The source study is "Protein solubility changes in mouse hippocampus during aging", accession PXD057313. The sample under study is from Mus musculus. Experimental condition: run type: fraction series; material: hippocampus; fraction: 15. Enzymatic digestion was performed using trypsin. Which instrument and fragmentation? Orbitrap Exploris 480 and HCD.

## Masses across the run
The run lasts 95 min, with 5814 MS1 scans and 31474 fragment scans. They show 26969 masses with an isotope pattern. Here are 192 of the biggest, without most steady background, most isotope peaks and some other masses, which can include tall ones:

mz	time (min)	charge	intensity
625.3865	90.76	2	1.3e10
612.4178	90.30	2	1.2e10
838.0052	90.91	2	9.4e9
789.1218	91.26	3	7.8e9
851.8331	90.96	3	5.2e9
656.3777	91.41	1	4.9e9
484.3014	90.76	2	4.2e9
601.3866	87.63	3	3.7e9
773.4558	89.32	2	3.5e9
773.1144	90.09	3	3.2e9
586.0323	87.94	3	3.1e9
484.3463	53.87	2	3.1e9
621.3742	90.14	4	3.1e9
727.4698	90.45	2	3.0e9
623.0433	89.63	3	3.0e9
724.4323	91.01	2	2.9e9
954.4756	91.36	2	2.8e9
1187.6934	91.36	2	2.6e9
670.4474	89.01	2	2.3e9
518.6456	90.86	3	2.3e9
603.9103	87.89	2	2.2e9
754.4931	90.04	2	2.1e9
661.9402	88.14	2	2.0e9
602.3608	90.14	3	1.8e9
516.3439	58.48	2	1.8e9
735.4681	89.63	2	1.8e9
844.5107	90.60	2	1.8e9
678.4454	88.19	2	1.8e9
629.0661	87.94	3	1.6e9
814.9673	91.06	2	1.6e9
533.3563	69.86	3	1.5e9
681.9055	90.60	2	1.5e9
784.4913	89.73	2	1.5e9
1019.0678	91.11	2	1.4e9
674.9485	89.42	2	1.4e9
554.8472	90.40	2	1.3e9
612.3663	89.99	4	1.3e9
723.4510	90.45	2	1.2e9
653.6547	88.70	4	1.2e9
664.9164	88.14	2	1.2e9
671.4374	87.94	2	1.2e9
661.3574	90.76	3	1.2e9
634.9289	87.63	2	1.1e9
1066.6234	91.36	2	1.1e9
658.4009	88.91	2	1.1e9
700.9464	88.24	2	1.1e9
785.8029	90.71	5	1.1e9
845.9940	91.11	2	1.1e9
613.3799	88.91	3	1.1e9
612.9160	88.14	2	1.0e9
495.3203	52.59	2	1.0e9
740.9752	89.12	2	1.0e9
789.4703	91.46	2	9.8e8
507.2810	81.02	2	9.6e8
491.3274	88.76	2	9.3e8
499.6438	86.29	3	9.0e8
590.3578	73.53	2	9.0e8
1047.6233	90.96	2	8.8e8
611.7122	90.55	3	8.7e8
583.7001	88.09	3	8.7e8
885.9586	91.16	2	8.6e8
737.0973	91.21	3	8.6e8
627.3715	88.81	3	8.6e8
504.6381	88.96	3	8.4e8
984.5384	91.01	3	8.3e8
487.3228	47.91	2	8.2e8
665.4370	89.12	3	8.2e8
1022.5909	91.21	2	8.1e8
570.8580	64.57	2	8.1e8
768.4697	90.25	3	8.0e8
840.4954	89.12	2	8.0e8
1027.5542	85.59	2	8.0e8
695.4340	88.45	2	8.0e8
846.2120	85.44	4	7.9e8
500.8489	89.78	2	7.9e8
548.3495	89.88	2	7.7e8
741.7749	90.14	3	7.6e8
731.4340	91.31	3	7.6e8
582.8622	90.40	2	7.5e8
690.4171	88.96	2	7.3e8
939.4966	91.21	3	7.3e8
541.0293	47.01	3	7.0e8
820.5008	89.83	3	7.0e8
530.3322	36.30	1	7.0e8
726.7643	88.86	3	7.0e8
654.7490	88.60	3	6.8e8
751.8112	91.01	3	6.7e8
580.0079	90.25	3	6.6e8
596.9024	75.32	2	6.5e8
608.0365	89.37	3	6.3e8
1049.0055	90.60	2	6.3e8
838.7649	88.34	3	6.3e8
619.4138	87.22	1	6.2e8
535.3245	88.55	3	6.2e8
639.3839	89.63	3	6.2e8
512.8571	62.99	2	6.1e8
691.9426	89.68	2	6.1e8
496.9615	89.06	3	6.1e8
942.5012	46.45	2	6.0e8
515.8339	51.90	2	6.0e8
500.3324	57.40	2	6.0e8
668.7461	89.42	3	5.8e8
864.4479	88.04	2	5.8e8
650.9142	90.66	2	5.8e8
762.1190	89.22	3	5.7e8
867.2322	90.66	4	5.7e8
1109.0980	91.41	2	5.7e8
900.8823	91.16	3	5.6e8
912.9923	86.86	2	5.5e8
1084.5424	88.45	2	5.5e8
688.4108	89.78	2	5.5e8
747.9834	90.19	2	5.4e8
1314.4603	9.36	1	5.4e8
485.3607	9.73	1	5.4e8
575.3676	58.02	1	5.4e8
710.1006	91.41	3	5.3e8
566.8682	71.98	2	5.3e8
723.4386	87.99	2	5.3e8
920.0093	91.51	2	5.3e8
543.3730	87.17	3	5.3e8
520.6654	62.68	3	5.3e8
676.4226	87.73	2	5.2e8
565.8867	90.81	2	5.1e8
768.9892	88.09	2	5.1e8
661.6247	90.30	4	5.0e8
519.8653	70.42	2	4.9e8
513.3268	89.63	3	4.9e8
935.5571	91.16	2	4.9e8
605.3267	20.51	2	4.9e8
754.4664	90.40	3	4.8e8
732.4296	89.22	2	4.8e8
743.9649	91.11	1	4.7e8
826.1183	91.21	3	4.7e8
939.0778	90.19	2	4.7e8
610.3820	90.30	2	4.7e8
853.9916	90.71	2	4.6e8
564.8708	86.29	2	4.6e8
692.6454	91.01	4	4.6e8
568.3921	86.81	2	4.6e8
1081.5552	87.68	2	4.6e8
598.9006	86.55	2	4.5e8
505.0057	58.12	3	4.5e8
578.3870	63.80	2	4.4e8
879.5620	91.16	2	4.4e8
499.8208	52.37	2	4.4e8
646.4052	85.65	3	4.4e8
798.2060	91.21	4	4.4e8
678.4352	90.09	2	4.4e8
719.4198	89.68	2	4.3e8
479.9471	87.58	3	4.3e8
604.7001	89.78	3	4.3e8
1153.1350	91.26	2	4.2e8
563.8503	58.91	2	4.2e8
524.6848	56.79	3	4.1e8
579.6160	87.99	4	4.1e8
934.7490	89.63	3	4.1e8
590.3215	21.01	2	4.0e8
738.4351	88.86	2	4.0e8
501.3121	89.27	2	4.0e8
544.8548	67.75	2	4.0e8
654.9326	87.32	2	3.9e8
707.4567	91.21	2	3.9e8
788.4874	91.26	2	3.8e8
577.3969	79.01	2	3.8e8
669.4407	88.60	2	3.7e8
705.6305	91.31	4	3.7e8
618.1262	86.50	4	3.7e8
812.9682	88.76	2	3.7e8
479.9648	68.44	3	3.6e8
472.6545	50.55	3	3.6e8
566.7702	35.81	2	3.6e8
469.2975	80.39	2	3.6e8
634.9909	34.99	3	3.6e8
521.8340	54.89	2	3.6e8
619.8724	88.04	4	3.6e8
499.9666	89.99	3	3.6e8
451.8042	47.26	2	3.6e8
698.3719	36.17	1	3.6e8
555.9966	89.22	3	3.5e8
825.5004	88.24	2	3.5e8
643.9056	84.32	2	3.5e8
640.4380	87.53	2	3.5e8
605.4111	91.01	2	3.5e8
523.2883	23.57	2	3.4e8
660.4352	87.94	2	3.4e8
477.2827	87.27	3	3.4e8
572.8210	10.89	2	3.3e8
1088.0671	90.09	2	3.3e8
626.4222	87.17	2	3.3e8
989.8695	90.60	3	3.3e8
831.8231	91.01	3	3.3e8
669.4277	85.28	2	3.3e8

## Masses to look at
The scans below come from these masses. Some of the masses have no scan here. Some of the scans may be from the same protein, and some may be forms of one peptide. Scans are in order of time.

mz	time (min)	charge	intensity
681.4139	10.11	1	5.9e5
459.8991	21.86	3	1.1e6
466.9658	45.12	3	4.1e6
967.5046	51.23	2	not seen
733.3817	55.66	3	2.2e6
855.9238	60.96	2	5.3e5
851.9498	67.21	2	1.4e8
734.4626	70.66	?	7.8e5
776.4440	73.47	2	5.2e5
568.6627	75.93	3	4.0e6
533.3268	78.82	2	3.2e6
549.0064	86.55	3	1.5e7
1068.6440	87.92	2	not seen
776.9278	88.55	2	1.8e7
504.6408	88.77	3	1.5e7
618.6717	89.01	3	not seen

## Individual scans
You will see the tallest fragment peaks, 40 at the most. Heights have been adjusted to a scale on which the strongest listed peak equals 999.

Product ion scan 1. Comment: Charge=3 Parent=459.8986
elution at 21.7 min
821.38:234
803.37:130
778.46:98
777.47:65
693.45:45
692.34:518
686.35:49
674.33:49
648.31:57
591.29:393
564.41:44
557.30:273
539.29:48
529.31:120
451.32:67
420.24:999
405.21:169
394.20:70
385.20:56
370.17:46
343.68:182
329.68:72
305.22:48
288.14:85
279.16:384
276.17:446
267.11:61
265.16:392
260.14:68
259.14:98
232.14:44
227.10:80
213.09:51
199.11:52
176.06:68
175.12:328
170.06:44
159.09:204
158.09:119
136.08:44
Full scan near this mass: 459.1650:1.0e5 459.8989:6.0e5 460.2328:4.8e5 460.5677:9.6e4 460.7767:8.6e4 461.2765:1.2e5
What each peak is: y1 (175.12), y2 (276.17), y3 (405.21), y4 (591.29), y5 (692.34), y6 (821.38), b1 (420.24), b2 (557.30), b2^2+ (279.16), b3 (686.35), b3^2+ (343.68), b4^2+ (394.20), y1-NH3 (158.09), y2-NH3 (259.14), y5-H2O (674.33), y6-H2O (803.37), b2-H2O (539.29), b4-H2O^2+ (385.20), a2 (529.31), internal TW-CO (260.14), internal HE (267.11), internal TW (288.14), W immonium (159.09), tag ion (305.22)
Match: [+304.2071]-DHETWETR
Confidence: confident
Protein: Tubulin-specific chaperone D (Tbcd, Q8BYA0)

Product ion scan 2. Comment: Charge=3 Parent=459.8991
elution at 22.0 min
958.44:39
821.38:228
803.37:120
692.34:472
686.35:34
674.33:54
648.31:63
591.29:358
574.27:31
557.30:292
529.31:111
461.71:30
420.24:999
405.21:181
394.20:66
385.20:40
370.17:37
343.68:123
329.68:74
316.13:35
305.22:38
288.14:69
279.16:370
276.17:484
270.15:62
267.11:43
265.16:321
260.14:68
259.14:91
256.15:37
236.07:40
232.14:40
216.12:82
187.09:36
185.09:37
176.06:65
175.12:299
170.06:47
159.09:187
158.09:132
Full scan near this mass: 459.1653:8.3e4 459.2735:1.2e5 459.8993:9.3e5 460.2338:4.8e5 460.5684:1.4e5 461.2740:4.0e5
The same precursor as scan 1 and at about the same time. The peaks in common include that scan's b3^2+, b4^2+, y1, y2, y3, y4, y5 and y6.
What each peak is: y1 (175.12), y2 (276.17), y3 (405.21), y4 (591.29), y5 (692.34), y6 (821.38), y7 (958.44), b1 (420.24), b2 (557.30), b2^2+ (279.16), b3 (686.35), b3^2+ (343.68), b4^2+ (394.20), y1-NH3 (158.09), y2-NH3 (259.14), y4-NH3 (574.27), y5-H2O (674.33), y6-H2O (803.37), b2-H2O^2+ (270.15), b4-H2O^2+ (385.20), a2 (529.31), internal TW-CO (260.14), internal HE (267.11), internal TW (288.14), internal WE (316.13), W immonium (159.09), tag ion (305.22)
Match: [+304.2071]-DHETWETR
Confidence: confident
Protein: Tubulin-specific chaperone D (Tbcd, Q8BYA0)

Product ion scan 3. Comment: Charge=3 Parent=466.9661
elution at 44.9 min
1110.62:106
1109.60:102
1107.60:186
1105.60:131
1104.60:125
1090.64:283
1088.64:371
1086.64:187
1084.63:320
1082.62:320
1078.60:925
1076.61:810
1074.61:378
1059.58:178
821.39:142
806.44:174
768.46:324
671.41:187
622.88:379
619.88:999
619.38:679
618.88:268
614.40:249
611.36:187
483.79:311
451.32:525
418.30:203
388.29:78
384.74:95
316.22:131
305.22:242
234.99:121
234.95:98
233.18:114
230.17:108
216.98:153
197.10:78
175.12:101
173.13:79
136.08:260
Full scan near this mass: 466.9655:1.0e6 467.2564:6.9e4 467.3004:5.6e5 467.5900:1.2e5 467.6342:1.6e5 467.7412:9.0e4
What each peak is: y1 (451.32), y3 (671.41), y4 (768.46), y4^2+ (384.74), b1 (418.30), b3^2+ (316.22), b3-NH3 (614.40), Y immonium (136.08), tag ion (305.22)
Match: [+304.2071]-IGRPGYK[+304.2071]
Confidence: probable
Protein: Splicing factor 3A subunit 2 (Sf3a2, G3UVU2)

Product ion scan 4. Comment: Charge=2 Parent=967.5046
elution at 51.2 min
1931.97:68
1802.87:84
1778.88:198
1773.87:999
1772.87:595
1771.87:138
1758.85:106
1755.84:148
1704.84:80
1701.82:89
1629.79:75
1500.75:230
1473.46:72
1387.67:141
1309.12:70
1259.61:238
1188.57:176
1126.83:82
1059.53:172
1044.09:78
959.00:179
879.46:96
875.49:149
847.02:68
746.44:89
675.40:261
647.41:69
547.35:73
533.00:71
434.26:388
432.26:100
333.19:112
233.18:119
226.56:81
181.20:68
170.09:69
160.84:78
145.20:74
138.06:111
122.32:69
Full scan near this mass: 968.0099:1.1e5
What each peak is: y3 (333.19), y4 (432.26), y9 (1059.53), y10 (1188.57), y11 (1259.61), y12 (1387.67), y13 (1500.75), b1 (434.26), b2 (547.35), b3 (675.40), b4 (746.44), b5 (875.49), a3 (647.41), parent-NH3^2+ (959.00)
Match: [+304.2071]-ELQAEQQNQEVTGR
Confidence: confident
Protein: Cingulin (Cgn, P59242)

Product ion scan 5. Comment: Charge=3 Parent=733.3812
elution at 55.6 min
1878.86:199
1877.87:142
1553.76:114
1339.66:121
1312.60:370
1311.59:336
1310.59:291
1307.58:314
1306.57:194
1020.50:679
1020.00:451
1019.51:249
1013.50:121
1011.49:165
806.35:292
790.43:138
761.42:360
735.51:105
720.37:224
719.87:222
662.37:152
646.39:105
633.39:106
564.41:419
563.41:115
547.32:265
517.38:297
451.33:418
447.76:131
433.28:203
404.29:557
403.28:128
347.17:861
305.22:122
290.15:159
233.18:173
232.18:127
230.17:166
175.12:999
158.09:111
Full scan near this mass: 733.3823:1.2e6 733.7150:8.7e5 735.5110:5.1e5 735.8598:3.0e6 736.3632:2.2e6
What each peak is: y1 (175.12), y2 (290.15), y3 (347.17), y5^2+ (447.76), b1 (433.28), b2 (547.32), b3 (646.39), b4 (761.42), y1-NH3 (158.09), tag ion (305.22)
Match: [+304.2071]-QNVDVEAEDK[+304.2071]DGDR
Confidence: confident
Protein: E3 ubiquitin-protein ligase MIB1 (Mib1, Q80SY4)

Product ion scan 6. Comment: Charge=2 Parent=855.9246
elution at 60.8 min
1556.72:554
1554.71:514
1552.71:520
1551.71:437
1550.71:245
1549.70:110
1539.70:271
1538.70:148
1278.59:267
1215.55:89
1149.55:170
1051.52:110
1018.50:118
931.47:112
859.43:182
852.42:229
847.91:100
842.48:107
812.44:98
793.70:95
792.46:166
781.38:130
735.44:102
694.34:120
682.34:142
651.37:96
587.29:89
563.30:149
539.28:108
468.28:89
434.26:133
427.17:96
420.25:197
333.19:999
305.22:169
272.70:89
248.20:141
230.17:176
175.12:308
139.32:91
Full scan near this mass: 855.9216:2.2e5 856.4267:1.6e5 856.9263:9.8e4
What each peak is: y1 (175.12), y3 (333.19), y8 (859.43), b1 (434.26), b2 (563.30), b3 (694.34), b4 (781.38), b5 (852.42), tag ion (305.22)
Match: [+304.2071]-EEMSAPTVNDGTR
Confidence: confident
Protein: Ubiquitin carboxyl-terminal hydrolase 11 (Usp11, Q99K46)

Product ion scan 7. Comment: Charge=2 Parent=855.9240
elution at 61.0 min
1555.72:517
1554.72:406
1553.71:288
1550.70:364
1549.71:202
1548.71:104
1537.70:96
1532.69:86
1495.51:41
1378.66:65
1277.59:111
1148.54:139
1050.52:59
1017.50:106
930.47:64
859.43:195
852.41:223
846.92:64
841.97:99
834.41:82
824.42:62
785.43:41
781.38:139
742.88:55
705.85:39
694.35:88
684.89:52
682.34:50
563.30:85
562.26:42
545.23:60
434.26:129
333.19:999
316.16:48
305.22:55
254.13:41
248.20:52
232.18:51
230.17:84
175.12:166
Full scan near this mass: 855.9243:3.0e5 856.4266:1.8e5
Same precursor as scan 6 and at about the same time. Recurring here: that scan's b1, b2, b3, b4, b5, y1, y3 and y8.
What each peak is: y1 (175.12), y3 (333.19), y5 (562.26), y8 (859.43), y9 (930.47), y10 (1017.50), y11 (1148.54), y12 (1277.59), b1 (434.26), b2 (563.30), b3 (694.35), b4 (781.38), b5 (852.41), b7 (1050.52), b10 (1378.66), y3-NH3 (316.16), y5-NH3 (545.23), b5-H2O (834.41), a5 (824.42), parent-H2O^2+ (846.92), tag ion (305.22)
Match: [+304.2071]-EEMSAPTVNDGTR
Confidence: confident
Protein: Ubiquitin carboxyl-terminal hydrolase 11 (Usp11, Q99K46)

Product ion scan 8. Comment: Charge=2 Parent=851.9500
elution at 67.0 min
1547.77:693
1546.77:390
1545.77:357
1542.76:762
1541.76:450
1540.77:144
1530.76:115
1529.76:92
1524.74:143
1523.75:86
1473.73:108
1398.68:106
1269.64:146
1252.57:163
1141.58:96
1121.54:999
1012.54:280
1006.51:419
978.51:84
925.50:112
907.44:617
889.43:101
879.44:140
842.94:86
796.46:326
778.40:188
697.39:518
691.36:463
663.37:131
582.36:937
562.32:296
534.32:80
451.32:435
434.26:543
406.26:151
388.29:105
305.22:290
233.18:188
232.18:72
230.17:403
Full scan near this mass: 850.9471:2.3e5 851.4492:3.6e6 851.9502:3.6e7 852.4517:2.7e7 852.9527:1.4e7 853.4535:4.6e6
What each peak is: y1 (451.32), y2 (582.36), y3 (697.39), y4 (796.46), y5 (925.50), y6 (1012.54), y7 (1141.58), y8 (1269.64), b1 (434.26), b2 (562.32), b3 (691.36), b4 (778.40), b5 (907.44), b6 (1006.51), b7 (1121.54), b8 (1252.57), b5-H2O (889.43), a1 (406.26), a2 (534.32), a3 (663.37), a5 (879.44), a6 (978.51), parent-H2O^2+ (842.94), tag ion (305.22)
Match: [+304.2071]-EQESEVDMK[+304.2071]
Confidence: confident
Protein: NADH dehydrogenase [ubiquinone] iron-sulfur protein 8, mitochondrial (Ndufs8, Q8K3J1)

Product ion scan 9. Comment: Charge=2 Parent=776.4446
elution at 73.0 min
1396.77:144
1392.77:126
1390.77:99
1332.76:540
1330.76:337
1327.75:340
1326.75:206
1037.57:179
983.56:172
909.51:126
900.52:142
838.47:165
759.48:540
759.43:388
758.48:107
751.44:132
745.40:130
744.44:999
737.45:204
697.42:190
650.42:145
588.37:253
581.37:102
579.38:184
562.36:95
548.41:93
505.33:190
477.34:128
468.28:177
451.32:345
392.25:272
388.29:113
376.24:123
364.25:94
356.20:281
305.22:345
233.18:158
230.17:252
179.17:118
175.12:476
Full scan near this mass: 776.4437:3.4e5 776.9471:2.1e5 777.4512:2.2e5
What each peak is: y1 (451.32), y2 (579.38), y3 (650.42), y4 (737.45), y5 (900.52), b1 (392.25), b2 (505.33), y2-NH3 (562.36), y6-CH4SO (983.56), b3-CH4SO (588.37), b4-CH4SO (751.44), b5-CH4SO (838.47), b6-CH4SO (909.51), b7-CH4SO (1037.57), a1 (364.25), a2 (477.34), parent-CH4SO^2+ (744.44), tag ion (305.22)
Match: [+304.2071]-SLM[+15.9949]YSAQK[+304.2071]
Confidence: confident
Protein: 1-phosphatidylinositol 4,5-bisphosphate phosphodiesterase gamma-1 (Plcg1, Q62077)

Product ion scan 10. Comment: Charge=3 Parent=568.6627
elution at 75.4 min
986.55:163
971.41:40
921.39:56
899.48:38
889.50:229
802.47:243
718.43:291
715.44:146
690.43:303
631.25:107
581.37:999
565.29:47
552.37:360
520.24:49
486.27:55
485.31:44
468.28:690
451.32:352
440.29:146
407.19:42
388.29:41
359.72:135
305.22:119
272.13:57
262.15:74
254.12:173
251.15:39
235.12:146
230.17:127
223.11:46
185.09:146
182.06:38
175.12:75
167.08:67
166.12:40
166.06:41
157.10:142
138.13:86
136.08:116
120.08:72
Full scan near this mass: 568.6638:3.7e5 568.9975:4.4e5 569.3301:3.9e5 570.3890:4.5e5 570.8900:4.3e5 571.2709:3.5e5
What each peak is: y1 (451.32), y2 (552.37), y3 (715.44), y4 (802.47), y5 (889.50), y6 (986.55), b1 (468.28), b2 (581.37), b3 (718.43), b3^2+ (359.72), b6-H2O^2+ (486.27), a1 (440.29), a3 (690.43), internal PS-CO (157.10), internal PS-H2O (167.08), internal PS (185.09), internal HP (235.12), internal LH (251.15), internal PSS-H2O (254.12), internal PSS (272.13), Y immonium (136.08), tag ion (305.22)
Match: [+304.2071]-YLHPSSYTK[+304.2071]
Confidence: confident
Protein: Cullin-2 (Cul2, Q9D4H8)

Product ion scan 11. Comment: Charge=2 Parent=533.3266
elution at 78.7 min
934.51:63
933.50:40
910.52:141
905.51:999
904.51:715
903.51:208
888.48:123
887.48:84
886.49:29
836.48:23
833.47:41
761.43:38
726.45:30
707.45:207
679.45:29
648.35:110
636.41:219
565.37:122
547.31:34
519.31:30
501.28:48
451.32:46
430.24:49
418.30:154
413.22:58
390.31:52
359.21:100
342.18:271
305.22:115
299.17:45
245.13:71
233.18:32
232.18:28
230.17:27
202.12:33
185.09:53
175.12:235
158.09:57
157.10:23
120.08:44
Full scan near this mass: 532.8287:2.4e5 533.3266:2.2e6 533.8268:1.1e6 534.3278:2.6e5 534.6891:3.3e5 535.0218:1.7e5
What each peak is: y1 (175.12), y3 (359.21), y4 (430.24), y5 (501.28), y6 (648.35), b1 (418.30), b2 (565.37), b3 (636.41), b4 (707.45), y1-NH3 (158.09), y2-NH3 (245.13), y3-NH3 (342.18), y4-NH3 (413.22), a1 (390.31), a4 (679.45), F immonium (120.08), tag ion (305.22)
Match: [+304.2071]-LFAAPSR
Confidence: confident
Protein: A-type voltage-gated potassium channel KCND1 (Kcnd1, Q03719) (or a close relative)

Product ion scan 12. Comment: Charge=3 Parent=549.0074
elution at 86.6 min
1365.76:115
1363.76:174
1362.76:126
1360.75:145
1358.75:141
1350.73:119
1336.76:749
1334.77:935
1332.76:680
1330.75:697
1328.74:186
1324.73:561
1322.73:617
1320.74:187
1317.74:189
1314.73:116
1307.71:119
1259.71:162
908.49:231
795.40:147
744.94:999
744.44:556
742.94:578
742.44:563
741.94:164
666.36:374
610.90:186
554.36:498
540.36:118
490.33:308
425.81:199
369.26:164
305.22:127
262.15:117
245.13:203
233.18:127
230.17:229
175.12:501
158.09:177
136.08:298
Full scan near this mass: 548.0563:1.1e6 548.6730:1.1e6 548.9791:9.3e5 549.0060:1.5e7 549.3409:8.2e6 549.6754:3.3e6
What each peak is: y1 (175.12), y2 (262.15), y5 (666.36), y6 (795.40), y7 (908.49), b1^2+ (369.26), b2^2+ (425.81), b3^2+ (490.33), b4^2+ (554.36), b5^2+ (610.90), y1-NH3 (158.09), y2-NH3 (245.13), Y immonium (136.08), tag ion (305.22)
Match: [+304.2071]-K[+304.2071]LEQLYSR
Confidence: confident
Protein: DCN1-like protein 2 (Dcun1d2, Q8BZJ7)

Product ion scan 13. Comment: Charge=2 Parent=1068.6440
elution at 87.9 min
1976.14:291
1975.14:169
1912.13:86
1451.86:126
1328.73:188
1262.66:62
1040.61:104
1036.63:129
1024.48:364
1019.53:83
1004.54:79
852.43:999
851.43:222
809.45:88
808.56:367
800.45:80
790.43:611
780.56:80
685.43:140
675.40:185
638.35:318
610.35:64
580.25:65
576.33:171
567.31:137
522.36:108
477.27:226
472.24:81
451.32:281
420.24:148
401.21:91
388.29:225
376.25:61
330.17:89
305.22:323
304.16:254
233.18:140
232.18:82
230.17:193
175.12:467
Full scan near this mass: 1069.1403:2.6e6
What each peak is: y1 (451.32), y2 (522.36), y3 (685.43), y4 (800.45), y6 (1004.54), y9 (1328.73), b1 (376.25), b2 (808.56), b8 (1451.86), a2 (780.56), tag ion (305.22)
Match: [+304.2071]-AK[+304.2071]PVQGFDYAK[+304.2071]
Confidence: confident
Protein: RIKEN cDNA D430041D05 gene (D430041D05Rik, A0A2R8VKG2)

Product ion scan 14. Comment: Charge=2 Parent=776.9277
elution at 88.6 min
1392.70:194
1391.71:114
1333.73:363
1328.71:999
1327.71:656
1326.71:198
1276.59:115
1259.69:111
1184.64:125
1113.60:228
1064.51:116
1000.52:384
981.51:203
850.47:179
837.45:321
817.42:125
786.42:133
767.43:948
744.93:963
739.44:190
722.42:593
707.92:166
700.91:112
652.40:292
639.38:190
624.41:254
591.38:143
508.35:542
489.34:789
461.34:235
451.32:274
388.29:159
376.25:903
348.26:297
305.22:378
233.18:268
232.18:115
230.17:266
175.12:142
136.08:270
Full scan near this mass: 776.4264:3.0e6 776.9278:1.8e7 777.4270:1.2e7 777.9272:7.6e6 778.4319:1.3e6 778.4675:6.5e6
What each peak is: y1 (451.32), y2 (508.35), y3 (639.38), y4 (786.42), y6 (1064.51), b1 (376.25), b2 (489.34), b3 (652.40), b4 (767.43), y4-CH4SO (722.42), y5-CH4SO (837.45), y6-CH4SO (1000.52), y7-CH4SO (1113.60), b5-CH4SO (850.47), b6-CH4SO (981.51), a1 (348.26), a2 (461.34), a3 (624.41), a4 (739.44), parent-CH4SO^2+ (744.93), Y immonium (136.08), tag ion (305.22)
Match: [+304.2071]-AIYDM[+15.9949]MGK[+304.2071]
Confidence: probable
Protein: A-type potassium channel modulatory protein KCNIP1 (Kcnip1, Q9JJ57) (or a close relative)

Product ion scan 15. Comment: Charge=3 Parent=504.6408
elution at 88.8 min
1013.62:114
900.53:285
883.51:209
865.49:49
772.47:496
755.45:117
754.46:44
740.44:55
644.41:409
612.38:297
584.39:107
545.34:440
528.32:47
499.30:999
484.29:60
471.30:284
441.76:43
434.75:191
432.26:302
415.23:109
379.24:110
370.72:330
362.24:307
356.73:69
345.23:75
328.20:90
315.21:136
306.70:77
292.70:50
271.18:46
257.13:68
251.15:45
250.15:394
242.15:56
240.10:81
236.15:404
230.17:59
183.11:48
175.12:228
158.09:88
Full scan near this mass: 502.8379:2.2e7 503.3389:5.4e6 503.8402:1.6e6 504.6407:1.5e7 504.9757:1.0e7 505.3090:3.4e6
What each peak is: y1 (175.12), y3 (345.23), y4 (432.26), y5 (545.34), y6 (644.41), y7 (772.47), y8 (900.53), y9 (1013.62), b1 (362.24), b2 (499.30), b2^2+ (250.15), b3 (612.38), b3^2+ (306.70), b4 (740.44), b4^2+ (370.72), b5^2+ (434.75), b6^2+ (484.29), y1-NH3 (158.09), y2-NH3 (271.18), y3-NH3 (328.20), y4-NH3 (415.23), y5-NH3 (528.32), y7-H2O (754.46), y7-NH3 (755.45), y8-NH3 (883.51), y8-H2O^2+ (441.76), a2 (471.30), a3 (584.39), internal LQ (242.15), internal HL (251.15), internal QQ (257.13)
Match: [+304.2071]-GHLQQVLSGLR
Confidence: confident
Protein: Tubulin-specific chaperone D (Tbcd, Q8BYA0)

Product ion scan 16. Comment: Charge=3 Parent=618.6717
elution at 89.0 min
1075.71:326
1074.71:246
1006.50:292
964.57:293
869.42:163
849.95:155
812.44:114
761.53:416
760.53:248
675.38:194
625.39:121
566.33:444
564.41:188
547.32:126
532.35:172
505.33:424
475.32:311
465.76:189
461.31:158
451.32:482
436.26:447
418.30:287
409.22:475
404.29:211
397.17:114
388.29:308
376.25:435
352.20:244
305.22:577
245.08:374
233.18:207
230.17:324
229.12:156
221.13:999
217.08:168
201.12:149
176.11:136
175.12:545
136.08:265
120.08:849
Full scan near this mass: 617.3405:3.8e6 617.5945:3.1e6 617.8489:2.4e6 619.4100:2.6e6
What each peak is: y1 (175.12), y5 (547.32), y6 (675.38), y7 (812.44), b2 (532.35), Y immonium (136.08), tag ion (305.22)
Match: [+304.2071]-NLLSM[+15.9949]YHQALSTR
Confidence: probable
Protein: Exocyst complex component 3 (Exoc3, Q6KAR6)

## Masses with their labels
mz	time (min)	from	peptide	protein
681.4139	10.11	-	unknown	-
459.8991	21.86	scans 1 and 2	[+304.2071]-DHETWETR	Tbcd
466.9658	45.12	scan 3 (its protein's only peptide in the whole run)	[+304.2071]-IGRPGYK[+304.2071]	Sf3a2 (rests on one peptide)
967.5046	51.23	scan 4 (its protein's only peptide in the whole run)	[+304.2071]-ELQAEQQNQEVTGR	Cgn (rests on one peptide)
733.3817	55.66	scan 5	[+304.2071]-QNVDVEAEDK[+304.2071]DGDR	Mib1
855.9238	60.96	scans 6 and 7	[+304.2071]-EEMSAPTVNDGTR	Usp11
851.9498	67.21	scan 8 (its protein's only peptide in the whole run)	[+304.2071]-EQESEVDMK[+304.2071]	Ndufs8 (rests on one peptide)
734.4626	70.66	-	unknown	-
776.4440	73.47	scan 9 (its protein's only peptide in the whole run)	[+304.2071]-SLM[+15.9949]YSAQK[+304.2071]	Plcg1 (rests on one peptide)
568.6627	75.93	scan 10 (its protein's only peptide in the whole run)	[+304.2071]-YLHPSSYTK[+304.2071]	Cul2 (rests on one peptide)
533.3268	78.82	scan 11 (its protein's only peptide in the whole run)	[+304.2071]-LFAAPSR	Kcnd1 (or a close relative) (rests on one peptide)
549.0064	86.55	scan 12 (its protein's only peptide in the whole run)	[+304.2071]-K[+304.2071]LEQLYSR	Dcun1d2 (rests on one peptide)
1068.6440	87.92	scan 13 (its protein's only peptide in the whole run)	[+304.2071]-AK[+304.2071]PVQGFDYAK[+304.2071]	RIKEN cDNA D430041D05 gene (A0A2R8VKG2) (rests on one peptide)
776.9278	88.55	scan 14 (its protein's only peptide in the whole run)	[+304.2071]-AIYDM[+15.9949]MGK[+304.2071]	Kcnip1 (or a close relative) (rests on one peptide)
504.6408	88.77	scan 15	[+304.2071]-GHLQQVLSGLR	Tbcd
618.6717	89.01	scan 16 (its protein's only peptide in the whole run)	[+304.2071]-NLLSM[+15.9949]YHQALSTR	Exoc3 (rests on one peptide)

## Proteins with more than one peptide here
- Scans 1, 2 and 15: 2 peptides of Tubulin-specific chaperone D (Tbcd, Q8BYA0). These scans cover residues 143-150 and 791-801 of its 1196 residues.